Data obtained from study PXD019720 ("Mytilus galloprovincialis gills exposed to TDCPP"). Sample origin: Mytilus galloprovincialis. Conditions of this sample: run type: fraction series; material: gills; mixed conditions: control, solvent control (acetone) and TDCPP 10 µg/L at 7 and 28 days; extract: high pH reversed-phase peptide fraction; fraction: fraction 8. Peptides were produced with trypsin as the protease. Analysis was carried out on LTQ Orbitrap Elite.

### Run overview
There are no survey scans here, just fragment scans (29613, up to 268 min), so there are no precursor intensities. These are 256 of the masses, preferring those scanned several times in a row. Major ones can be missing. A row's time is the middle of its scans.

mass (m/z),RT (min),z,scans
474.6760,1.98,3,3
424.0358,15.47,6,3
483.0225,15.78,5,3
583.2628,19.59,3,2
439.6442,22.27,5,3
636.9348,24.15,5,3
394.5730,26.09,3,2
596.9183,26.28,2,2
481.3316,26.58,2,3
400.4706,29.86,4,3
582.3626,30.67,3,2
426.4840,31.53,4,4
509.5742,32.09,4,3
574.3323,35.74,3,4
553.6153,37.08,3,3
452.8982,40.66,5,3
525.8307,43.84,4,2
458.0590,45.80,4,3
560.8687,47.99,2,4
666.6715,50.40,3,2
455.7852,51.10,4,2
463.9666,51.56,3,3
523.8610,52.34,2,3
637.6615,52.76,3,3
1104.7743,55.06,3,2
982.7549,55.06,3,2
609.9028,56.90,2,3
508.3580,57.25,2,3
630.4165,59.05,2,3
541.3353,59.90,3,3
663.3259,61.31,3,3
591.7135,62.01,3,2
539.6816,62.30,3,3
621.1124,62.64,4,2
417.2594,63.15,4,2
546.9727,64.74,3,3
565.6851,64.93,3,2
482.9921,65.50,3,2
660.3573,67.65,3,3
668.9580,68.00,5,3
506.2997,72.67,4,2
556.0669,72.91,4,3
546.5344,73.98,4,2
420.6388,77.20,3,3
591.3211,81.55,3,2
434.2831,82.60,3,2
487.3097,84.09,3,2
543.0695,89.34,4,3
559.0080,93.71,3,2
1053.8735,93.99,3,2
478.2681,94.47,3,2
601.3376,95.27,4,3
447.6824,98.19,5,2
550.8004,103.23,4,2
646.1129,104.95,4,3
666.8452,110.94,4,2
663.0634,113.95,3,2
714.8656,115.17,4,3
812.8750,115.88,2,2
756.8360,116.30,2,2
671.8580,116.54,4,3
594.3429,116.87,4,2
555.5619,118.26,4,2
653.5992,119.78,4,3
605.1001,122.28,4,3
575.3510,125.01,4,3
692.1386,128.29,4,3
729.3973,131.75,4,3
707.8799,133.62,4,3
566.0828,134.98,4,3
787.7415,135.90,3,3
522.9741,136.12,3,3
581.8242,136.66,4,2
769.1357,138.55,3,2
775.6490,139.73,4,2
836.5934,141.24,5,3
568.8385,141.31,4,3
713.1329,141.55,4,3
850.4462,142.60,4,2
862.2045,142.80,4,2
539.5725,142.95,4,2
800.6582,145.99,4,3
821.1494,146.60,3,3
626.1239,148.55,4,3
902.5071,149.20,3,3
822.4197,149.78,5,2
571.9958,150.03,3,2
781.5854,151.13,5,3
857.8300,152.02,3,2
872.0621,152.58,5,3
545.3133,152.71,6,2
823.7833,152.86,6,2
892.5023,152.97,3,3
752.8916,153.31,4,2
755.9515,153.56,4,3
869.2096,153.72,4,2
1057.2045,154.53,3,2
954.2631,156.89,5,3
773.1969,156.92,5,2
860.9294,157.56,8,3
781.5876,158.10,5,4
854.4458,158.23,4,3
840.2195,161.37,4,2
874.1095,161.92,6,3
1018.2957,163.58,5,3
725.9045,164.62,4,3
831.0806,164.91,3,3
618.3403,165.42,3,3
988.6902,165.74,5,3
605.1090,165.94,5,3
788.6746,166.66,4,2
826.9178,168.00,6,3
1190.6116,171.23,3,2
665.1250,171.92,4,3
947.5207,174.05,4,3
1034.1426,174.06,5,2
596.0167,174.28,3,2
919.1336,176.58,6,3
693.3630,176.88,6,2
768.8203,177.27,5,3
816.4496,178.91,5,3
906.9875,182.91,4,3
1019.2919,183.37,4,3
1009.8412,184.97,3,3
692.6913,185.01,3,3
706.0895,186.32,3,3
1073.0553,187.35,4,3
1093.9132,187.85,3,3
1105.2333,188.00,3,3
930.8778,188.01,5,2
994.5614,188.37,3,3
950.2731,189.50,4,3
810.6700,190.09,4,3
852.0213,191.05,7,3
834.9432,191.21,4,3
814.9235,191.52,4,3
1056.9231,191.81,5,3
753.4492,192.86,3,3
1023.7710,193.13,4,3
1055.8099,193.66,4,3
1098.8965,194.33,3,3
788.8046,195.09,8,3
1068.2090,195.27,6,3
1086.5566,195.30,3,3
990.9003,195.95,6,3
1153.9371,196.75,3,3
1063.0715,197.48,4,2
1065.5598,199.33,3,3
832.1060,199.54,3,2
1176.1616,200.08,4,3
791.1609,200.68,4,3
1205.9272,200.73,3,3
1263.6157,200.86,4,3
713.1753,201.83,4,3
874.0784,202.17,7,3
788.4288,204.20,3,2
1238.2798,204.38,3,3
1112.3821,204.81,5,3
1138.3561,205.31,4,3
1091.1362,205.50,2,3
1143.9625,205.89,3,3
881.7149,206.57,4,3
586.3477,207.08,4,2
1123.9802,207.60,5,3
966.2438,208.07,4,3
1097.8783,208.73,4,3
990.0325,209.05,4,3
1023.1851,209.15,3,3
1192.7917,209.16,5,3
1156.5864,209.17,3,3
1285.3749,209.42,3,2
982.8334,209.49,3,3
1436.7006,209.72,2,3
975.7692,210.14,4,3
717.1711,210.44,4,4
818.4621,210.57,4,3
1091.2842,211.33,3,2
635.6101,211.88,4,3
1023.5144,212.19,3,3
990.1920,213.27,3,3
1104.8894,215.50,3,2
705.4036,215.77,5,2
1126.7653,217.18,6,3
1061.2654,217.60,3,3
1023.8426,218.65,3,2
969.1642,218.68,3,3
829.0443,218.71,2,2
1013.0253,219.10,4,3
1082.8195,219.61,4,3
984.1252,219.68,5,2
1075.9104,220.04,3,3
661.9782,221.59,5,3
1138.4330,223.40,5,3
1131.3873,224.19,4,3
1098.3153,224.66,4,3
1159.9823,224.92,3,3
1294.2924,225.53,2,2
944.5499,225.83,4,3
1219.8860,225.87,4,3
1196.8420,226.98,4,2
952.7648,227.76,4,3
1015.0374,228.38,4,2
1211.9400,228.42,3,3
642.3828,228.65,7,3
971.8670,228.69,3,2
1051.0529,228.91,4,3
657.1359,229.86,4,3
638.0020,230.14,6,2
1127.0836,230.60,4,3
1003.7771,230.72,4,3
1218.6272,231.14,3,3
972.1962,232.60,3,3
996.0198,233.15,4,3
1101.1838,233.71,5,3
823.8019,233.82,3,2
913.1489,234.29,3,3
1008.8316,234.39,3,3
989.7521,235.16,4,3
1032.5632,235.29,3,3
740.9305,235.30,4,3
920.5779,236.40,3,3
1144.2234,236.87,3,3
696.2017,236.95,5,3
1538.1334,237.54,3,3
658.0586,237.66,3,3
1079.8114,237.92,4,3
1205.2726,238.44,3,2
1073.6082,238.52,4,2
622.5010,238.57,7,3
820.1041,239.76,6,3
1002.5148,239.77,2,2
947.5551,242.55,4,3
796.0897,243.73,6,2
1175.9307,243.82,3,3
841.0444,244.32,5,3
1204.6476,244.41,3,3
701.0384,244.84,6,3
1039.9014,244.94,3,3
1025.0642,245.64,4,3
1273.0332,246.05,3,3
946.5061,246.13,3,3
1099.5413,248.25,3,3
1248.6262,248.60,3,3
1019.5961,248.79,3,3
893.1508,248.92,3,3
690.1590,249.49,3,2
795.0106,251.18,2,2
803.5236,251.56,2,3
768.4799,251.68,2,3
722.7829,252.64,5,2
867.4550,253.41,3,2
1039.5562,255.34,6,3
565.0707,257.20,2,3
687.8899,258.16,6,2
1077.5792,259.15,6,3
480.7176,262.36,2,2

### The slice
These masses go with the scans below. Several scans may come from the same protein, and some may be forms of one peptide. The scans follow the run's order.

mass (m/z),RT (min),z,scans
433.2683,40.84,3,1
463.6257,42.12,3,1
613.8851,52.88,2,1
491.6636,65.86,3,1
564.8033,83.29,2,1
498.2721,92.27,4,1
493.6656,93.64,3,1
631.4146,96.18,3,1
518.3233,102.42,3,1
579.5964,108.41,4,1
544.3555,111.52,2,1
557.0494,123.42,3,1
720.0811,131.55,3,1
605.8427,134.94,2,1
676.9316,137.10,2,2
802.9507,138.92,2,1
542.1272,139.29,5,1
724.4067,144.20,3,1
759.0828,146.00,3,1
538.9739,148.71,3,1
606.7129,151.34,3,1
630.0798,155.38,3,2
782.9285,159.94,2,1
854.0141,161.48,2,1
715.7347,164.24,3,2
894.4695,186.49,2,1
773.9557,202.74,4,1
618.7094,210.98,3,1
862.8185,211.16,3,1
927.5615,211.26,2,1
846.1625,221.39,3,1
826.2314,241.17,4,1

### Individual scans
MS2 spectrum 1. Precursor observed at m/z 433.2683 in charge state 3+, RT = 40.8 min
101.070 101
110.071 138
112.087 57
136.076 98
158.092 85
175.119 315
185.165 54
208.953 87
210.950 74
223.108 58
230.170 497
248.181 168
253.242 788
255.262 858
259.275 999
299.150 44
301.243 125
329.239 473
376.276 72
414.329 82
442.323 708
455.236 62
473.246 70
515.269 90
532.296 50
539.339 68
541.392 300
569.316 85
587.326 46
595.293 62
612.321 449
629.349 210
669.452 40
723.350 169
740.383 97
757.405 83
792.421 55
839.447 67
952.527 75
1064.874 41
Interpretation: [+229.1629]-VIVQPSNRR
Estimated probability: 99%
Not ruled out: none
Fragment annotation: 442.323 is b2; 230.170 is whole tag; 329.239 is b1; 612.321 is y5-NH3; 175.119 is y1; 541.392 is b3; 629.349 is y5; 301.243 is a1; 101.070 is imm. Q; 740.383 is y6-NH3; 515.269 is y4-NH3; 158.092 is y1-NH3; 757.405 is y6; 414.329 is a2; 952.527 is y8-NH3; 839.447 is y7-NH3; 455.236 is int. PSNR; 112.087 is imm. R-NH3; 532.296 is y4; 669.452 is b4

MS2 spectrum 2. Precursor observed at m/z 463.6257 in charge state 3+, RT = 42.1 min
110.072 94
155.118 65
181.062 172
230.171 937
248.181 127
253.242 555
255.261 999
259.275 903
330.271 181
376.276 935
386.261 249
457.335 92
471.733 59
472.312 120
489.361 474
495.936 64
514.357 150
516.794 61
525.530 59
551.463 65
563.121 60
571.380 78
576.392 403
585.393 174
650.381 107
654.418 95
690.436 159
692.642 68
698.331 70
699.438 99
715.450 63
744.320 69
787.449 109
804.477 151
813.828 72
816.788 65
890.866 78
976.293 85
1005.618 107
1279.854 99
Interpretation: AGVK[+229.1629]NNSLK[+229.1629]
Estimated probability: 99%
Not ruled out: none
Fragment annotation: 230.171 is whole tag; 376.276 is y1; 489.361 is y2; 576.392 is y3; 585.393 is b4; 690.436 is y4; 804.477 is y5; 514.357 is int. GVK[+229.1629]; 787.449 is y5-NH3; 699.438 is b5; 571.380 is int. VK[+229.1629]N

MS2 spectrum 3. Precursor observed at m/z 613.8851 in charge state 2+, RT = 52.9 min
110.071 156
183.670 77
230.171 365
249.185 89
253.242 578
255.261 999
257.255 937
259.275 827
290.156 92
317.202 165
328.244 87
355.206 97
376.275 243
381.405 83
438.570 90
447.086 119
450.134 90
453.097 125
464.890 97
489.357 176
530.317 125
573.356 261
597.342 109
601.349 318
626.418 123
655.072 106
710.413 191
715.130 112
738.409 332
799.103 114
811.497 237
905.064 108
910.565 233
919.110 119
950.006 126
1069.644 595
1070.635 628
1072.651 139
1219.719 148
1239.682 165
Interpretation: [+229.1629]-SVNAHLK[+229.1629]
Estimated probability: 98%
Not ruled out: none
Fragment annotation: 230.171 is whole tag; 738.409 is b5; 601.349 is b4; 573.356 is a4; 376.275 is y1; 811.497 is y5; 910.565 is y6; 710.413 is a5; 489.357 is y2; 317.202 is b1; 110.071 is imm. H; 530.317 is b3; 626.418 is y3

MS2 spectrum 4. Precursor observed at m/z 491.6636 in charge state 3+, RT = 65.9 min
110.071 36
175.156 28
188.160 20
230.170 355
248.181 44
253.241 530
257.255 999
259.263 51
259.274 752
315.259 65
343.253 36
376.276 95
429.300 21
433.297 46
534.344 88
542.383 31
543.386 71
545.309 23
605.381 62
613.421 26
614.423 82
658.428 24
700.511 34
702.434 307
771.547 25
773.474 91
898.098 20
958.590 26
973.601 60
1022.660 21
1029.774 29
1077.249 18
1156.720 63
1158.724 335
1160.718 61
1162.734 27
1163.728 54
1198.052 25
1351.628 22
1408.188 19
Interpretation: [+229.1629]-IK[+229.1629]APATGK[+229.1629]
Estimated probability: 99%
Not ruled out: none
Fragment annotation: 230.170 is whole tag; 702.434 is y5; 376.276 is y1; 773.474 is y6; 534.344 is y3; 315.259 is a1; 605.381 is y4; 433.297 is y2; 343.253 is b1; 700.511 is b2; 771.547 is b3

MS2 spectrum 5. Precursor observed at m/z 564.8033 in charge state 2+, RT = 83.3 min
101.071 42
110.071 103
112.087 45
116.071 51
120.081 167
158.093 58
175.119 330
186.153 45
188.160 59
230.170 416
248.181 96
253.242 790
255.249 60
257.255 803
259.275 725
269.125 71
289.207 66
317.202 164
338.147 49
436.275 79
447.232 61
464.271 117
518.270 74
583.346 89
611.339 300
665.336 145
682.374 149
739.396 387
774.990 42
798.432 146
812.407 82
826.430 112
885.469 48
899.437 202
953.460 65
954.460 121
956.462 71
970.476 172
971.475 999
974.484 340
Interpretation: [+229.1629]-SFFAGSQR
Estimated probability: 99%
Not ruled out: none
Fragment annotation: 230.170 is whole tag; 739.396 is b5; 175.119 is y1; 611.339 is b3; 120.081 is imm. F; 317.202 is b1; 682.374 is b4; 798.432 is a6; 665.336 is y6; 464.271 is b2; 826.430 is b6; 583.346 is a3; 812.407 is y7; 436.275 is a2; 518.270 is y5; 289.207 is a1; 447.232 is y4; 158.093 is y1-NH3; 112.087 is imm. R-NH3; 101.071 is imm. Q

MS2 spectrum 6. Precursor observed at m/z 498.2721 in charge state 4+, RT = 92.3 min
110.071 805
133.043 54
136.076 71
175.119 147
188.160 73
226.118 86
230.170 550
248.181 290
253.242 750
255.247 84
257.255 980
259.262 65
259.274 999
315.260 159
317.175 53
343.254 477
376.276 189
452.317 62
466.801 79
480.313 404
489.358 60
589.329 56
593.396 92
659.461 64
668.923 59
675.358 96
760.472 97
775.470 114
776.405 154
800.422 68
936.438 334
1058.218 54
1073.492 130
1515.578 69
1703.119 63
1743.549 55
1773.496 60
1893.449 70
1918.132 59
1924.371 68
Interpretation: [+229.1629]-LHLPAGVHC[+57.0215]TQC[+57.0215]VLR
Estimated probability: 99%
Not ruled out: none
Fragment annotation: 110.071 is imm. H; 230.170 is whole tag; 343.254 is b1; 480.313 is b2; 936.438 is y7; 315.260 is a1; 776.405 is y6; 175.119 is y1; 1073.492 is y8; 675.358 is y5; 593.396 is b3; 226.118 is int. PAG; 452.317 is a2; 133.043 is imm. C(cam)

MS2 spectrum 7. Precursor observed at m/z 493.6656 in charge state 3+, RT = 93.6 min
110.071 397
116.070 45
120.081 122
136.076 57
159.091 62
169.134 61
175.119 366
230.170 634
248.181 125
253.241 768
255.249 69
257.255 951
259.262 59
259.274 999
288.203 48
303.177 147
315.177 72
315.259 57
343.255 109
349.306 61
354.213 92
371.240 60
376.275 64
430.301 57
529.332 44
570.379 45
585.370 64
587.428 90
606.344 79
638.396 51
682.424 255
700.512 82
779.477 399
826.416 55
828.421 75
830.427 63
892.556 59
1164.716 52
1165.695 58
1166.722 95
Interpretation: [+229.1629]-K[+229.1629]LPPITPVR
Estimated probability: 99%
Not ruled out: none
Fragment annotation: 230.170 is whole tag; 779.477 is y7; 175.119 is y1; 682.424 is y6; 354.213 is y3-NH3; 587.428 is b1; 700.512 is b2; 585.370 is y5; 371.240 is y3; 892.556 is y8

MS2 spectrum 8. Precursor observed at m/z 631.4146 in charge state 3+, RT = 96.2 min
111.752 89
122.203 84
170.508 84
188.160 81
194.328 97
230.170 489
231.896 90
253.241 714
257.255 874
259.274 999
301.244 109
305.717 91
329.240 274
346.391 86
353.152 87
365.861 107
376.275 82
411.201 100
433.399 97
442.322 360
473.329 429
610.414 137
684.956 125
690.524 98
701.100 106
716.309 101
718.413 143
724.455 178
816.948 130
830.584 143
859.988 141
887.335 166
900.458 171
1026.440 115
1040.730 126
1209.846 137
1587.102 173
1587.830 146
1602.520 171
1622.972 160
Interpretation: [+229.1629]-VIPANQPIK[+229.1629]PK[+229.1629]
Estimated probability: 99%
Not ruled out: none
Fragment annotation: 230.170 is whole tag; 473.329 is y2; 442.322 is b2; 329.240 is b1; 724.455 is b5; 830.584 is y3; 610.414 is b4; 1040.730 is y5; 301.244 is a1; 411.201 is int. PANQ; 376.275 is y1

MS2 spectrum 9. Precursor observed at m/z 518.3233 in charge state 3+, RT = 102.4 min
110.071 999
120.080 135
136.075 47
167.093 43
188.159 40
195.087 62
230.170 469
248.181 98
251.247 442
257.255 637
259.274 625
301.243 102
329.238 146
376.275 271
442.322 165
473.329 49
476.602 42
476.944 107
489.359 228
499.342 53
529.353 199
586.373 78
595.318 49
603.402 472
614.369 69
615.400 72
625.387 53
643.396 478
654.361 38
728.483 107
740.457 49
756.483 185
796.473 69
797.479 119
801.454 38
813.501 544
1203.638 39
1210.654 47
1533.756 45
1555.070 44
Interpretation: [+229.1629]-VLSNLGHNLK[+229.1629]
Estimated probability: 99%
Not ruled out: none
Fragment annotation: 110.071 is imm. H; 813.501 is b6; 643.396 is b4; 603.402 is y3; 230.170 is whole tag; 376.275 is y1; 489.359 is y2; 529.353 is b3; 756.483 is b5; 442.322 is b2; 329.238 is b1; 797.479 is y5; 728.483 is a5; 301.243 is a1; 586.373 is y3-NH3; 615.400 is a4; 796.473 is b6-NH3; 195.087 is int. GH; 625.387 is b4-H2O; 740.457 is y4; 167.093 is int. GH-CO

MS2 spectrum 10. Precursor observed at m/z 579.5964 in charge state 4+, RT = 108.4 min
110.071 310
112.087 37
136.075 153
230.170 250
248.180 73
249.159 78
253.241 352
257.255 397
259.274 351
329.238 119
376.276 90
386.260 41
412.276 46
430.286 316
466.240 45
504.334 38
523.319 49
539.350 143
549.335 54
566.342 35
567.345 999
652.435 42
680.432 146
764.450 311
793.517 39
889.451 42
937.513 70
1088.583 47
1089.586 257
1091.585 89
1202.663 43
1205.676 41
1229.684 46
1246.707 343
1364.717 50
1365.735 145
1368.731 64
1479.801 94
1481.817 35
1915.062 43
Interpretation: [+229.1629]-VTHIIYIPTQRPYQK[+229.1629]
Estimated probability: 99%
Not ruled out: none
Fragment annotation: 567.345 is b3; 1246.707 is y8; 430.286 is b2; 764.450 is y4; 110.071 is imm. H; 230.170 is whole tag; 136.075 is imm. Y; 680.432 is b4; 539.350 is a3; 329.238 is b1; 376.276 is y1; 549.335 is b3-H2O; 412.276 is b2-H2O; 1229.684 is y8-NH3; 652.435 is a4; 793.517 is b5; 504.334 is y2; 112.087 is imm. R-NH3

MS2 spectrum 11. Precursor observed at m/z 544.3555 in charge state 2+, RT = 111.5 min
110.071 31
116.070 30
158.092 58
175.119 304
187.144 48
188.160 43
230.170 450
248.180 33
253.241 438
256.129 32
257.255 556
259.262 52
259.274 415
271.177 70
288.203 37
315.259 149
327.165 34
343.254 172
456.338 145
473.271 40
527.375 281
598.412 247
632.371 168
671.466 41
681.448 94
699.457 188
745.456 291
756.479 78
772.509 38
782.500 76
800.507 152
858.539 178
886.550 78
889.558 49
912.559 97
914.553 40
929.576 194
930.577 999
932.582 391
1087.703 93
Interpretation: [+229.1629]-LLAATTLR
Estimated probability: 98%
Not ruled out: none
Fragment annotation: 230.170 is whole tag; 175.119 is y1; 745.456 is y7; 527.375 is b3; 598.412 is b4; 699.457 is b5; 343.254 is b1; 632.371 is y6; 800.507 is b6; 315.259 is a1; 456.338 is b2; 681.448 is b5-H2O; 1087.703 is parent; 782.500 is b6-H2O; 271.177 is y2-NH3; 158.092 is y1-NH3; 671.466 is a5; 473.271 is y4-NH3; 772.509 is a6; 288.203 is y2

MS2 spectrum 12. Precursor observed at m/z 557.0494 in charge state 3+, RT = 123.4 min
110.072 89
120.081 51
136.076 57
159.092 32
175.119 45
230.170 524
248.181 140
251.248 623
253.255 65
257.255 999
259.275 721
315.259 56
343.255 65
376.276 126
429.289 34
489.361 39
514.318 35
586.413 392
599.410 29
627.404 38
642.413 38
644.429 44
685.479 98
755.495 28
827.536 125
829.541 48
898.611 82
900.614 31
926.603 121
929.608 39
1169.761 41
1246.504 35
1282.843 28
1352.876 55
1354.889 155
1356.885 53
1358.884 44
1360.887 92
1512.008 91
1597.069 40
Interpretation: [+229.1629]-IGNLK[+229.1629]VPLK[+229.1629]
Estimated probability: 98%
Not ruled out: none
Fragment annotation: 230.170 is whole tag; 586.413 is y3; 376.276 is y1; 685.479 is y4; 343.255 is b1; 315.259 is a1; 489.361 is y2; 627.404 is b4; 514.318 is b3; 599.410 is a4

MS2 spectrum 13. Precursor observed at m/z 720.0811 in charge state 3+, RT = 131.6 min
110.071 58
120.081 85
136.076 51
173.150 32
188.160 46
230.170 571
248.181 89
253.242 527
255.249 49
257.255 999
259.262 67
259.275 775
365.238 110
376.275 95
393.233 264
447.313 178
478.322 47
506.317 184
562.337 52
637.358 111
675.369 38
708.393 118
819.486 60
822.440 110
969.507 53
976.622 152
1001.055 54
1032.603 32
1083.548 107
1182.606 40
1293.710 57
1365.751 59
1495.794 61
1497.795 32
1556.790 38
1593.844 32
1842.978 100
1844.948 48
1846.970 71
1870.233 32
Interpretation: [+229.1629]-YIMANFNVGK[+229.1629]DAK[+229.1629]
Estimated probability: 99%
Not ruled out: none
Fragment annotation: 230.170 is whole tag; 393.233 is b1; 506.317 is b2; 447.313 is y2; 976.622 is y5; 708.393 is b4; 637.358 is b3; 822.440 is b5; 365.238 is a1; 1083.548 is b7; 376.275 is y1; 120.081 is imm. F; 969.507 is b6; 562.337 is y3; 136.076 is imm. Y; 478.322 is a2; 1182.606 is b8

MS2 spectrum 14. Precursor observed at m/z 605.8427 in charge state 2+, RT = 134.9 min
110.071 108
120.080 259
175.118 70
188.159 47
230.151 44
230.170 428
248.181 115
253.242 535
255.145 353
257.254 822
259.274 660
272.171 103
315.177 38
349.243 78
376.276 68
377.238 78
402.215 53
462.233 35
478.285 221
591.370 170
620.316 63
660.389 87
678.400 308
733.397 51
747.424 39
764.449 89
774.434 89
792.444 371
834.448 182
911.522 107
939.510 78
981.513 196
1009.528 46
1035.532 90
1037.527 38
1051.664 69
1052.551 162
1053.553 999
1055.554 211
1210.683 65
Interpretation: [+229.1629]-FTLSNFPR
Estimated probability: 99%
Not ruled out: none
Fragment annotation: 230.170 is whole tag; 792.444 is b5; 255.145 is y2-NH3; 678.400 is b4; 120.080 is imm. F; 478.285 is b2; 834.448 is y7; 591.370 is b3; 911.522 is a6; 272.171 is y2; 774.434 is b5-H2O; 764.449 is a5; 660.389 is b4-H2O; 939.510 is b6; 349.243 is a1; 377.238 is b1; 175.118 is y1; 1210.683 is parent; 620.316 is y5; 402.215 is y3-NH3; 733.397 is y6; 462.233 is int. LSNF

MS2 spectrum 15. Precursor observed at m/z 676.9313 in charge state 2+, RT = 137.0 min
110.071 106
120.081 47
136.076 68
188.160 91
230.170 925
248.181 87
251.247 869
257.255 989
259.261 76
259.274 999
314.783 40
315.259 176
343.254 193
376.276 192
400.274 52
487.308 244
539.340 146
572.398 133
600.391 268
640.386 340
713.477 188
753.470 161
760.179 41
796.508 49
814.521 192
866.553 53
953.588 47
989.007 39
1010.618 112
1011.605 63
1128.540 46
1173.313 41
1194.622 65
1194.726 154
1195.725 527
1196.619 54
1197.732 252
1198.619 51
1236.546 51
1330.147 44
Interpretation: [+229.1629]-IGSIITYK[+229.1629]
Estimated probability: 99%
Not ruled out: none
Fragment annotation: 230.170 is whole tag; 640.386 is y3; 600.391 is b4; 487.308 is b3; 343.254 is b1; 376.276 is y1; 814.521 is b6; 713.477 is b5; 315.259 is a1; 753.470 is y4; 539.340 is y2; 572.398 is a4; 1010.618 is y7; 136.076 is imm. Y; 866.553 is y5; 400.274 is b2; 796.508 is b6-H2O; 953.588 is y6

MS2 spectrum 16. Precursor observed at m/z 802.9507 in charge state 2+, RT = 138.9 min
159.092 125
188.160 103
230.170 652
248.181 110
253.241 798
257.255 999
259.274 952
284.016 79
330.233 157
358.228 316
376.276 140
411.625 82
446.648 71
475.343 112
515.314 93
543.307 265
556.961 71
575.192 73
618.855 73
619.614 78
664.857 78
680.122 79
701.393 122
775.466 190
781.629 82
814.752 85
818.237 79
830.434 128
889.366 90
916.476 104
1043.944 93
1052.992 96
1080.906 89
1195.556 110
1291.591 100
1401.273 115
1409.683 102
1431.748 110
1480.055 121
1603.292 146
Interpretation: [+229.1629]-QANWTNWVK[+229.1629]
Estimated probability: 98%
Not ruled out: none
Fragment annotation: 230.170 is whole tag; 358.228 is b1; 543.307 is b3; 775.466 is y4; 330.233 is a1; 376.276 is y1; 830.434 is b5; 159.092 is imm. W; 475.343 is y2; 515.314 is a3

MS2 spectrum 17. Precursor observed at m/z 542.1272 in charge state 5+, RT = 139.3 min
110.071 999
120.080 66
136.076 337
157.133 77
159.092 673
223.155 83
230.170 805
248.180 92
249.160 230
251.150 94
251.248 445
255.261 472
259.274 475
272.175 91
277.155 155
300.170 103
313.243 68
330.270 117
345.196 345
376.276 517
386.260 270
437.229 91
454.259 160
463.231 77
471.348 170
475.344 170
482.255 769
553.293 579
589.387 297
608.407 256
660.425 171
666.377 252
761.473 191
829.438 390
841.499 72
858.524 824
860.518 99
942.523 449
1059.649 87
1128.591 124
Interpretation: [+229.1629]-DHALYLWIHLK[+229.1629]PTANVK[+229.1629]
Estimated probability: 99%
Not ruled out: none
Fragment annotation: 110.071 is imm. H; 858.524 is y6; 230.170 is whole tag; 482.255 is b2; 159.092 is imm. W; 553.293 is b3; 376.276 is y1; 942.523 is b6; 829.438 is b5; 345.196 is b1; 136.076 is imm. Y; 589.387 is y3; 608.407 is int. HLK[+229.1629]; 666.377 is b4; 249.160 is int. LY-CO; 761.473 is y5; 660.425 is y4; 471.348 is int. LK[+229.1629]; 475.344 is y2; 454.259 is a2; 277.155 is int. LY; 300.170 is int. LW; 251.150 is int. IH; 272.175 is int. LW-CO; 437.229 is int. WIH; 223.155 is int. IH-CO; 463.231 is int. YLW; 841.499 is y6-NH3

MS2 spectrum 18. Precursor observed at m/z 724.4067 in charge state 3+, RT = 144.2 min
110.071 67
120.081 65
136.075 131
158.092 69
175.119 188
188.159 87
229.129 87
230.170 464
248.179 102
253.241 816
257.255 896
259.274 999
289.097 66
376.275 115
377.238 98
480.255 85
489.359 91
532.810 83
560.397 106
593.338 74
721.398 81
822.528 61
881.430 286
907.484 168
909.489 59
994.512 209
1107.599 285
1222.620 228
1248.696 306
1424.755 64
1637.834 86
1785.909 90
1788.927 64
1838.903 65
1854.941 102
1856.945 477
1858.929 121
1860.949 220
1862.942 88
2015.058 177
Interpretation: [+229.1629]-FTNK[+229.1629]DIIC[+57.0215]QIAYAR
Estimated probability: 99%
Not ruled out: none
Fragment annotation: 230.170 is whole tag; 881.430 is y7; 1107.599 is y9; 1222.620 is y10; 994.512 is y8; 175.119 is y1; 136.075 is imm. Y; 377.238 is b1; 229.129 is y2-NH3; 480.255 is y4; 532.810 is b5²⁺; 721.398 is y6; 593.338 is y5; 158.092 is y1-NH3; 120.081 is imm. F

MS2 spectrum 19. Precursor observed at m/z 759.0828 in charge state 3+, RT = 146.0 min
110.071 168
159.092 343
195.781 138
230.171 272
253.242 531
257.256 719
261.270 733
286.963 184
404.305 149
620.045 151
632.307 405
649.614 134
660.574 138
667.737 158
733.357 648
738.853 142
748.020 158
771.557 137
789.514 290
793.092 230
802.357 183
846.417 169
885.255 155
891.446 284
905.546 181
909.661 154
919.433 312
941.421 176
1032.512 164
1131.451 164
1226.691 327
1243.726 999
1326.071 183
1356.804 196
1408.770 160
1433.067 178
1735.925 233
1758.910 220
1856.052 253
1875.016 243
Interpretation: [+229.1629]-GTEDTWLPLEDVK[+229.1629]TGR
Estimated probability: 90%
Not ruled out: none
Fragment annotation: 1243.726 is y9; 733.357 is b5; 632.307 is b4; 159.092 is imm. W; 1226.691 is y9-NH3; 919.433 is b6; 789.514 is y5; 891.446 is a6; 230.171 is whole tag; 1356.804 is y10; 1032.512 is b7

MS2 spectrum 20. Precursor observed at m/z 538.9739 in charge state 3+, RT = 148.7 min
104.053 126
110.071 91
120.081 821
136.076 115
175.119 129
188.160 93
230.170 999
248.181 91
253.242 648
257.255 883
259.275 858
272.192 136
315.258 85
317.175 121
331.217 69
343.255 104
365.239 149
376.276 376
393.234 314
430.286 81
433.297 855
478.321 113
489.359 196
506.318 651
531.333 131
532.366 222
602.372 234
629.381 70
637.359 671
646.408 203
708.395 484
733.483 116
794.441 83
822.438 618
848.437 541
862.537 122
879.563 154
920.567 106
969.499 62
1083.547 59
Compared with scan 13, this peptide measures about 543.32 Da lighter. Recurring here: scan 13's b1, b2, b3, b4, b5, b6, b7 and y1. Shifted by that mass: that scan's y5 to 433.297 (y2 here).
Interpretation: [+229.1629]-YIMANFNVGK[+229.1629]
Estimated probability: 99%
Not ruled out: none
Fragment annotation: 230.170 is whole tag; 433.297 is y2; 120.081 is imm. F; 637.359 is b3; 506.318 is b2; 822.438 is b5; 708.395 is b4; 376.276 is y1; 393.234 is b1; 532.366 is y3; 646.408 is y4; 365.239 is a1; 104.053 is imm. M; 136.076 is imm. Y; 478.321 is a2; 794.441 is a5; 629.381 is y4-NH3; 969.499 is b6; 1083.547 is b7

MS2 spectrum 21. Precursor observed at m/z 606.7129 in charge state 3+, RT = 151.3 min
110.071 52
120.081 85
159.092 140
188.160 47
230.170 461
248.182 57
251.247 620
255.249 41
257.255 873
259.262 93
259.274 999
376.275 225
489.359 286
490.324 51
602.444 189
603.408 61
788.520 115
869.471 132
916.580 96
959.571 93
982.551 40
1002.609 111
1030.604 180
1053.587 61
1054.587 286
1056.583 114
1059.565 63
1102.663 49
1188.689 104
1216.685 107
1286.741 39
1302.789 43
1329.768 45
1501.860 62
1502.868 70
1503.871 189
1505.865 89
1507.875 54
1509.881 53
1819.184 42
Interpretation: [+229.1629]-K[+229.1629]EWGAWILK[+229.1629]
Estimated probability: 99%
Not ruled out: none
Fragment annotation: 230.170 is whole tag; 489.359 is y2; 376.275 is y1; 602.444 is y3; 1030.604 is b5; 159.092 is imm. W; 788.520 is y4; 1002.609 is a5; 1216.685 is b6; 1188.689 is a6; 916.580 is y6; 959.571 is b4; 1102.663 is y7; 1329.768 is b7

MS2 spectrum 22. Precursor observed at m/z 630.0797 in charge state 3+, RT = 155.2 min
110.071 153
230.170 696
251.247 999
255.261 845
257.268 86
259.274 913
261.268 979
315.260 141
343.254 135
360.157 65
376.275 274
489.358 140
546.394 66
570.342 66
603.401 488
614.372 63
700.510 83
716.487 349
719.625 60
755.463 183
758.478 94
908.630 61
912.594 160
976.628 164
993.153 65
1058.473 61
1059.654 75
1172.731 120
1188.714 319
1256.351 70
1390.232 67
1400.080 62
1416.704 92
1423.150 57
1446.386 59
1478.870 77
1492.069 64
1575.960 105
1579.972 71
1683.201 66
Interpretation: [+229.1629]-LK[+229.1629]PDFIINIK[+229.1629]
Estimated probability: 99%
Not ruled out: none
Fragment annotation: 230.170 is whole tag; 603.401 is y3; 716.487 is y4; 1188.714 is y8; 376.275 is y1; 976.628 is y6; 912.594 is b4; 315.260 is a1; 489.358 is y2; 343.254 is b1; 1172.731 is b6; 700.510 is b2; 1059.654 is b5; 570.342 is int. K[+229.1629]PD; 360.157 is int. PDF

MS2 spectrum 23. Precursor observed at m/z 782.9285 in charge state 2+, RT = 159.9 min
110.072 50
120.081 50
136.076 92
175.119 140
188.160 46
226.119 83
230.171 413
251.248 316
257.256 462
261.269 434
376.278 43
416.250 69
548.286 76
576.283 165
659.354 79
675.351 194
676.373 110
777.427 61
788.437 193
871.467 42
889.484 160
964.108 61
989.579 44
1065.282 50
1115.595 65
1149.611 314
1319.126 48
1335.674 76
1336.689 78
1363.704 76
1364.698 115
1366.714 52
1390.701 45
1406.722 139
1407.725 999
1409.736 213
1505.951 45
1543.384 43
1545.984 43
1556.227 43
Interpretation: [+229.1629]-WC[+57.0215]VLTPQYLR
Estimated probability: 99%
Not ruled out: none
Fragment annotation: 230.171 is whole tag; 1149.611 is y9; 675.351 is b3; 788.437 is b4; 576.283 is b2; 889.484 is b5; 175.119 is y1; 676.373 is y5; 136.076 is imm. Y; 659.354 is y5-NH3; 548.286 is a2; 416.250 is b1; 777.427 is y6; 989.579 is y8; 871.467 is b5-H2O

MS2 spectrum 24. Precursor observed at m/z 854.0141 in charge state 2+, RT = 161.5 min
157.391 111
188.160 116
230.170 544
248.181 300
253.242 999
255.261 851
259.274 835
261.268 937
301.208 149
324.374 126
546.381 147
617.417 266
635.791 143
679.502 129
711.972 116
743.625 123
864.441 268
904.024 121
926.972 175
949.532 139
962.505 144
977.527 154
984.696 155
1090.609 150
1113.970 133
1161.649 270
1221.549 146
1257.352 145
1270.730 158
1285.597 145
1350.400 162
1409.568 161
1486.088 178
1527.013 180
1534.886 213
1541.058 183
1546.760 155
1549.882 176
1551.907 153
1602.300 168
Interpretation: [+229.1629]-ATNFGSGLLALGK[+229.1629]
Estimated probability: 90%
Not ruled out: none
Fragment annotation: 230.170 is whole tag; 1161.649 is b10; 864.441 is b7; 617.417 is y4; 977.527 is b8; 1090.609 is b9; 301.208 is b1; 546.381 is y3; 949.532 is a8

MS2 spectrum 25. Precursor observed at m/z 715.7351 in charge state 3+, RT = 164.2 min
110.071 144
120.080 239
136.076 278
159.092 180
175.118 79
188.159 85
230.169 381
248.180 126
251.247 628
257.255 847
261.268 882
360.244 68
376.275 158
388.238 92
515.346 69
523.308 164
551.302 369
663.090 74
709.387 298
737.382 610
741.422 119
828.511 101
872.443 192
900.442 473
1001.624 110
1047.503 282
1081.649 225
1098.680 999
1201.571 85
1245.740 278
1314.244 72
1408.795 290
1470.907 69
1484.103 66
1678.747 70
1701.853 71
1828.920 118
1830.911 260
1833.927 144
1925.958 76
Interpretation: [+229.1629]-GTYWYFPGVAELRK[+229.1629]
Estimated probability: 99%
Not ruled out: none
Fragment annotation: 1098.680 is y8; 737.382 is b4; 900.442 is b5; 230.169 is whole tag; 551.302 is b3; 709.387 is a4; 1408.795 is y10; 1047.503 is b6; 1245.740 is y9; 136.076 is imm. Y; 120.080 is imm. F; 1081.649 is y8-NH3; 872.443 is a5; 159.092 is imm. W; 523.308 is a3; 376.275 is y1; 1001.624 is y7; 828.511 is y5-NH3; 388.238 is b2; 1201.571 is b8; 515.346 is y2-NH3; 360.244 is a2

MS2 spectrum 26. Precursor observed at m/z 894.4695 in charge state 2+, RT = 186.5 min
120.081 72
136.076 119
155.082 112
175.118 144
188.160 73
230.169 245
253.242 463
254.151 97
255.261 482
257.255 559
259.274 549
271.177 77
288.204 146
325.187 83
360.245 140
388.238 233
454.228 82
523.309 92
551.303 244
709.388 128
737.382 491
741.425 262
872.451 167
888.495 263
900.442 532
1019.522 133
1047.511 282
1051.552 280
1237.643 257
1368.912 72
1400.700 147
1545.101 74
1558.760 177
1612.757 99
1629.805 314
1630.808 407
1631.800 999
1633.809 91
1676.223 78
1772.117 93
Against scan 25, this peptide measures about 357.26 Da lighter. Shared peaks include scan 25's b2, b3, b4, b5 and b6. Moved by the same mass: scan 25's y8 to 741.425 (y7 here), y9 to 888.495 (y8 here), y10 to 1051.552 (y9 here).
Interpretation: [+229.1629]-GTYWYFPGVAELR
Estimated probability: 99%
Not ruled out: none
Fragment annotation: 900.442 is b5; 737.382 is b4; 1047.511 is b6; 1051.552 is y9; 888.495 is y8; 741.425 is y7; 1237.643 is y10; 230.169 is whole tag; 551.303 is b3; 388.238 is b2; 872.451 is a5; 1400.700 is y11; 288.204 is y2; 175.118 is y1; 360.245 is a2; 1019.522 is a6; 709.388 is a4; 136.076 is imm. Y; 155.082 is int. PG; 254.151 is int. PGV; 523.309 is a3; 325.187 is int. PGVA; 454.228 is int. PGVAE; 271.177 is y2-NH3; 120.081 is imm. F

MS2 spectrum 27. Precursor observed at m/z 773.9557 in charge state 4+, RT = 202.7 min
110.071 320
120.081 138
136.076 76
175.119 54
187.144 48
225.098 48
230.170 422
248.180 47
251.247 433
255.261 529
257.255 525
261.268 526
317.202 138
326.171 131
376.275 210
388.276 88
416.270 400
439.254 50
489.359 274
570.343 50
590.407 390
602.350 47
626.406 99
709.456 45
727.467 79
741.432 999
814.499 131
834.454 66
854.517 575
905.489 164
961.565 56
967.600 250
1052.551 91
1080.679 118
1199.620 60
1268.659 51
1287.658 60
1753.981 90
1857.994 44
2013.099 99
Interpretation: [+229.1629]-SVPIDLLLPDK[+229.1629]TYAFFSHTIK[+229.1629]
Estimated probability: 99%
Not ruled out: none
Fragment annotation: 741.432 is b5; 854.517 is b6; 230.170 is whole tag; 416.270 is b2; 590.407 is y3; 110.071 is imm. H; 489.359 is y2; 967.600 is b7; 376.275 is y1; 905.489 is int. PDK[+229.1629]TYA; 120.081 is imm. F; 317.202 is b1; 326.171 is int. PID; 814.499 is y5; 1080.679 is b8; 626.406 is b4; 388.276 is a2; 727.467 is y4; 136.076 is imm. Y; 834.454 is int. PDK[+229.1629]TY; 961.565 is y6; 439.254 is int. PIDL; 570.343 is int. PDK[+229.1629]; 225.098 is int. SH; 709.456 is y4-H2O

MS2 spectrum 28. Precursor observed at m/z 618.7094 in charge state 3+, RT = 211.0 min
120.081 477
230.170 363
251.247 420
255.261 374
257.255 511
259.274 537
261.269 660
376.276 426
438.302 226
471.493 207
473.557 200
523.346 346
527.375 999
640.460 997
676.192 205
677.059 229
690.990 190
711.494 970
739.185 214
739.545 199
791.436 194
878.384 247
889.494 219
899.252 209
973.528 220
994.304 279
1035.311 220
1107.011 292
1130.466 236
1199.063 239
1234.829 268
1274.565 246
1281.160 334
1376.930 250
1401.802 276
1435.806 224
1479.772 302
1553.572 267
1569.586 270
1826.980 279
Interpretation: [+229.1629]-LLAIAVGTDFTFK[+229.1629]
Estimated probability: 90%
Not ruled out: none
Fragment annotation: 527.375 is b3; 640.460 is b4; 711.494 is b5; 120.081 is imm. F; 376.276 is y1; 230.170 is whole tag; 523.346 is y2

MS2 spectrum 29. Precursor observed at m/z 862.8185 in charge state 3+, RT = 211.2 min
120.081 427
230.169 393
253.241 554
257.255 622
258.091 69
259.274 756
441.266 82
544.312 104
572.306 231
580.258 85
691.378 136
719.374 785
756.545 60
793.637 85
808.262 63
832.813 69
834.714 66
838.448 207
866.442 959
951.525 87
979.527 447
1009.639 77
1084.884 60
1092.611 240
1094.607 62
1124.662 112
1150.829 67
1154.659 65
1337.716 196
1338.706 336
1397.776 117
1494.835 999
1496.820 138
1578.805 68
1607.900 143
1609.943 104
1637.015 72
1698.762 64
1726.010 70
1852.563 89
Interpretation: [+229.1629]-GPGMFFILPC[+57.0215]LDEFK[+229.1629]K[+229.1629]
Estimated probability: 99%
Not ruled out: none
Fragment annotation: 1494.835 is y8; 866.442 is b6; 719.374 is b5; 979.527 is b7; 120.081 is imm. F; 230.169 is whole tag; 1092.611 is b8; 572.306 is b4; 838.448 is a6; 691.378 is a5; 1397.776 is y7; 1124.662 is y5; 544.312 is a4; 951.525 is a7; 580.258 is int. PGMFF; 441.266 is b3; 1009.639 is y4; 258.091 is int. PC[+57.0215]

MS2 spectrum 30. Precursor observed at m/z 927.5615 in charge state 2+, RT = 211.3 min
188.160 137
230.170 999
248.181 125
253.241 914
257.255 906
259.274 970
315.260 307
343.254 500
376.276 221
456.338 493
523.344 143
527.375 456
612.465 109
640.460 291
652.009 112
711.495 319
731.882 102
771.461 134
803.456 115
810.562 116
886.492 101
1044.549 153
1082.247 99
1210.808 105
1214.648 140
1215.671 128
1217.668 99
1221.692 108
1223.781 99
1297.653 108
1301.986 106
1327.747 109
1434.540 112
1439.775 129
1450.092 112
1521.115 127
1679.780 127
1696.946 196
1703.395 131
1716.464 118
The same neutral mass as scan 28, at another charge and at about the same time. The peaks in common include that scan's b3, b4, b5, y1 and y2.
Interpretation: [+229.1629]-LLAIAVGTDFTFK[+229.1629]
Estimated probability: 99%
Not ruled out: none
Fragment annotation: 230.170 is whole tag; 343.254 is b1; 456.338 is b2; 527.375 is b3; 711.495 is b5; 315.260 is a1; 640.460 is b4; 376.276 is y1; 1044.549 is y7; 523.344 is y2; 1214.648 is y9; 771.461 is y4; 810.562 is b6; 1327.747 is y10; 612.465 is a4; 886.492 is y5

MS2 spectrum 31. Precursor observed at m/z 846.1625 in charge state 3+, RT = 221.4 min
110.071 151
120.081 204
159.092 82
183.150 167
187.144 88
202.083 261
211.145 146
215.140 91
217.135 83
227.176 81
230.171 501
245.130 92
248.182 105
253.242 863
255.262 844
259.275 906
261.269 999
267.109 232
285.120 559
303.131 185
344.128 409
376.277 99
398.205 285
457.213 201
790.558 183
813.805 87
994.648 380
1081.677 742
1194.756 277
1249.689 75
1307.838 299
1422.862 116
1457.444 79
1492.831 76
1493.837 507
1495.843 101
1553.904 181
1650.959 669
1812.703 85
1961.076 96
Interpretation: NSTIIFPLPMDLLSGFGK[+229.1629]K[+229.1629]
Estimated probability: 99%
Not ruled out: none
Fragment annotation: 1081.677 is y6; 1650.959 is y11; 285.120 is b3-H2O; 230.171 is whole tag; 344.128 is int. PMD; 994.648 is y5; 1307.838 is y8; 398.205 is b4-H2O; 1194.756 is y7; 202.083 is b2; 120.081 is imm. F; 457.213 is int. LPMD; 303.131 is b3; 790.558 is y3; 1553.904 is y10; 1422.862 is y9; 376.277 is y1

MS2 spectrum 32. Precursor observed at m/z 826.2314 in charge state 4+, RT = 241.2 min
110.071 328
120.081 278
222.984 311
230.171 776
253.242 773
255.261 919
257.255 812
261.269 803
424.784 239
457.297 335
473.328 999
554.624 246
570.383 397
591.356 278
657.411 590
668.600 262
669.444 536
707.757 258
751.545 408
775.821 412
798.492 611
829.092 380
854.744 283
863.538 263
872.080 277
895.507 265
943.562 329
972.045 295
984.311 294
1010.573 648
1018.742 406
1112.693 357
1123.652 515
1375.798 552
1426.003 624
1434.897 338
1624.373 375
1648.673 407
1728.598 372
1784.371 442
Interpretation: [+229.1629]-NLLVEPDLIVDK[+229.1629]FYNLVNSPSPK[+229.1629]
Estimated probability: 90%
Not ruled out: none
Fragment annotation: 473.328 is y2; 230.171 is whole tag; 1010.573 is b7; 798.492 is b5; 657.411 is y4; 669.444 is b4; 1123.652 is b8; 570.383 is b3; 457.297 is b2; 120.081 is imm. F

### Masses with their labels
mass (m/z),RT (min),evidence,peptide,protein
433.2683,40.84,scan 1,[+229.1629]-VIVQPSNRR,Alpha-aminoadipic semialdehyde synthase (A0A8B6BGG4)
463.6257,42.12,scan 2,AGVK[+229.1629]NNSLK[+229.1629],Histone H1/5 (A0A8B6HL96)
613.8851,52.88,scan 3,[+229.1629]-SVNAHLK[+229.1629],Histone H1/5 (A0A8B6HL96)
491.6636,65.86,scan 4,[+229.1629]-IK[+229.1629]APATGK[+229.1629],protein-glutamine gamma-glutamyltransferase (A0A8B6HHP6)
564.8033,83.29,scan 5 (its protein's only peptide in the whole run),[+229.1629]-SFFAGSQR,Neutral alpha-glucosidase AB (A0A8B6E2Z9) (rests on one peptide)
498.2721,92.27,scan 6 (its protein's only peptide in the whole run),[+229.1629]-LHLPAGVHC[+57.0215]TQC[+57.0215]VLR,Chitin-binding type-4 domain-containing protein (A0A8B6HPZ3) (rests on one peptide)
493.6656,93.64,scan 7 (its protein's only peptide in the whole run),[+229.1629]-K[+229.1629]LPPITPVR,Antigen KI-67 (A0A8B6CXX8) (rests on one peptide)
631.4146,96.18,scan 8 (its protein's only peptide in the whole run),[+229.1629]-VIPANQPIK[+229.1629]PK[+229.1629],Ataxin-3 homolog (A0A8B6EEL0) (rests on one peptide)
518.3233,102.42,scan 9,[+229.1629]-VLSNLGHNLK[+229.1629],Switch-associated protein 70 (A0A8B6D610)
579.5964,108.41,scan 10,[+229.1629]-VTHIIYIPTQRPYQK[+229.1629],long-chain-fatty-acid--CoA ligase (A0A8B6EWM2)
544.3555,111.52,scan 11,[+229.1629]-LLAATTLR,Erythrocyte band 7 integral membrane protein (A0A8B6CWG3)
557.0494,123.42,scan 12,[+229.1629]-IGNLK[+229.1629]VPLK[+229.1629],Extended synaptotagmin-2 (A0A8B6FLN2)
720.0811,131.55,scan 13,[+229.1629]-YIMANFNVGK[+229.1629]DAK[+229.1629],Histone H1/5 (A0A8B6HL96)
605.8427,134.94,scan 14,[+229.1629]-FTLSNFPR,protein-glutamine gamma-glutamyltransferase (A0A8B6HHP6)
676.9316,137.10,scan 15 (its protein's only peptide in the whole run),[+229.1629]-IGSIITYK[+229.1629],Solute carrier family 66 member 2 (A0A8B6E042) (rests on one peptide)
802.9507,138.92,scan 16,[+229.1629]-QANWTNWVK[+229.1629],Switch-associated protein 70 (A0A8B6D610)
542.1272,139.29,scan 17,[+229.1629]-DHALYLWIHLK[+229.1629]PTANVK[+229.1629],Dyp-type peroxidase C-terminal domain-containing protein (A0A8B6GYJ9)
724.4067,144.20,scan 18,[+229.1629]-FTNK[+229.1629]DIIC[+57.0215]QIAYAR,Large ribosomal subunit protein uL18 (A0A8B6GGN9)
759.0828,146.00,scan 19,[+229.1629]-GTEDTWLPLEDVK[+229.1629]TGR,Extended synaptotagmin-2 (A0A8B6FLN2)
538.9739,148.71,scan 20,[+229.1629]-YIMANFNVGK[+229.1629],Histone H1/5 (A0A8B6HL96)
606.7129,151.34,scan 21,[+229.1629]-K[+229.1629]EWGAWILK[+229.1629],protein-glutamine gamma-glutamyltransferase (A0A8B6HHP6)
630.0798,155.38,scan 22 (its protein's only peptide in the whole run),[+229.1629]-LK[+229.1629]PDFIINIK[+229.1629],Adenylate/nucleoside-diphosphate kinase (A0A8B6EXD2) (rests on one peptide)
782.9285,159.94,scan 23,[+229.1629]-WC[+57.0215]VLTPQYLR,Switch-associated protein 70 (A0A8B6D610)
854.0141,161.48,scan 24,[+229.1629]-ATNFGSGLLALGK[+229.1629],long-chain-fatty-acid--CoA ligase (A0A8B6EWM2)
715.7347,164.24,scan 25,[+229.1629]-GTYWYFPGVAELRK[+229.1629],Dyp-type peroxidase C-terminal domain-containing protein (A0A8B6GYJ9)
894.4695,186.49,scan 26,[+229.1629]-GTYWYFPGVAELR,Dyp-type peroxidase C-terminal domain-containing protein (A0A8B6GYJ9)
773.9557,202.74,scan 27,[+229.1629]-SVPIDLLLPDK[+229.1629]TYAFFSHTIK[+229.1629],Alpha-aminoadipic semialdehyde synthase (A0A8B6BGG4)
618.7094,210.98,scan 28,[+229.1629]-LLAIAVGTDFTFK[+229.1629],60S acidic ribosomal protein P0 (B6ZCB2)
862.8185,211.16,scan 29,[+229.1629]-GPGMFFILPC[+57.0215]LDEFK[+229.1629]K[+229.1629],Erythrocyte band 7 integral membrane protein (A0A8B6CWG3)
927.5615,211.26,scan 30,[+229.1629]-LLAIAVGTDFTFK[+229.1629],60S acidic ribosomal protein P0 (B6ZCB2)
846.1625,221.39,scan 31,NSTIIFPLPMDLLSGFGK[+229.1629]K[+229.1629],Erythrocyte band 7 integral membrane protein (A0A8B6CWG3)
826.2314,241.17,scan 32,[+229.1629]-NLLVEPDLIVDK[+229.1629]FYNLVNSPSPK[+229.1629],Extended synaptotagmin-2 (A0A8B6FLN2)

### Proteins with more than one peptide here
- Scans 1 and 27: 2 peptides of Alpha-aminoadipic semialdehyde synthase (MGAL_10B066586, A0A8B6BGG4). These scans cover residues 65-73 and 102-122 of its 943 residues.
- Scans 2, 3, 13 and 20: 4 peptides of Histone H1/5 (MGAL_10B020906, A0A8B6HL96). These scans cover residues 58-77 and 82-90 of its 192 residues.
- Scans 4, 14 and 21: 3 peptides of protein-glutamine gamma-glutamyltransferase (MGAL_10B019005, A0A8B6HHP6). These scans cover residues 37-44, 156-164 and 675-682 of its 768 residues.
- Scans 9, 16 and 23: 3 peptides of Switch-associated protein 70 (MGAL_10B036835, A0A8B6D610). These scans cover residues 138-147, 208-216 and 218-227 of its 814 residues.
- Scans 10 and 24: 2 peptides of long-chain-fatty-acid--CoA ligase (MGAL_10B058556, A0A8B6EWM2). These scans cover residues 131-143 and 217-231 of its 668 residues.
- Scans 11, 29 and 31: 3 peptides of Erythrocyte band 7 integral membrane protein (MGAL_10B030163, A0A8B6CWG3). These scans cover residues 87-102, 154-161 and 273-291 of its 291 residues.
- Scans 12, 19 and 32: 3 peptides of Extended synaptotagmin-2 (MGAL_10B067209, A0A8B6FLN2). These scans cover residues 282-297 and 417-448 of its 706 residues.
- Scans 17, 25 and 26: 3 peptides of Dyp-type peroxidase C-terminal domain-containing protein (MGAL_10B038734, A0A8B6GYJ9). These scans cover residues 92-108 and 370-383 of its 385 residues.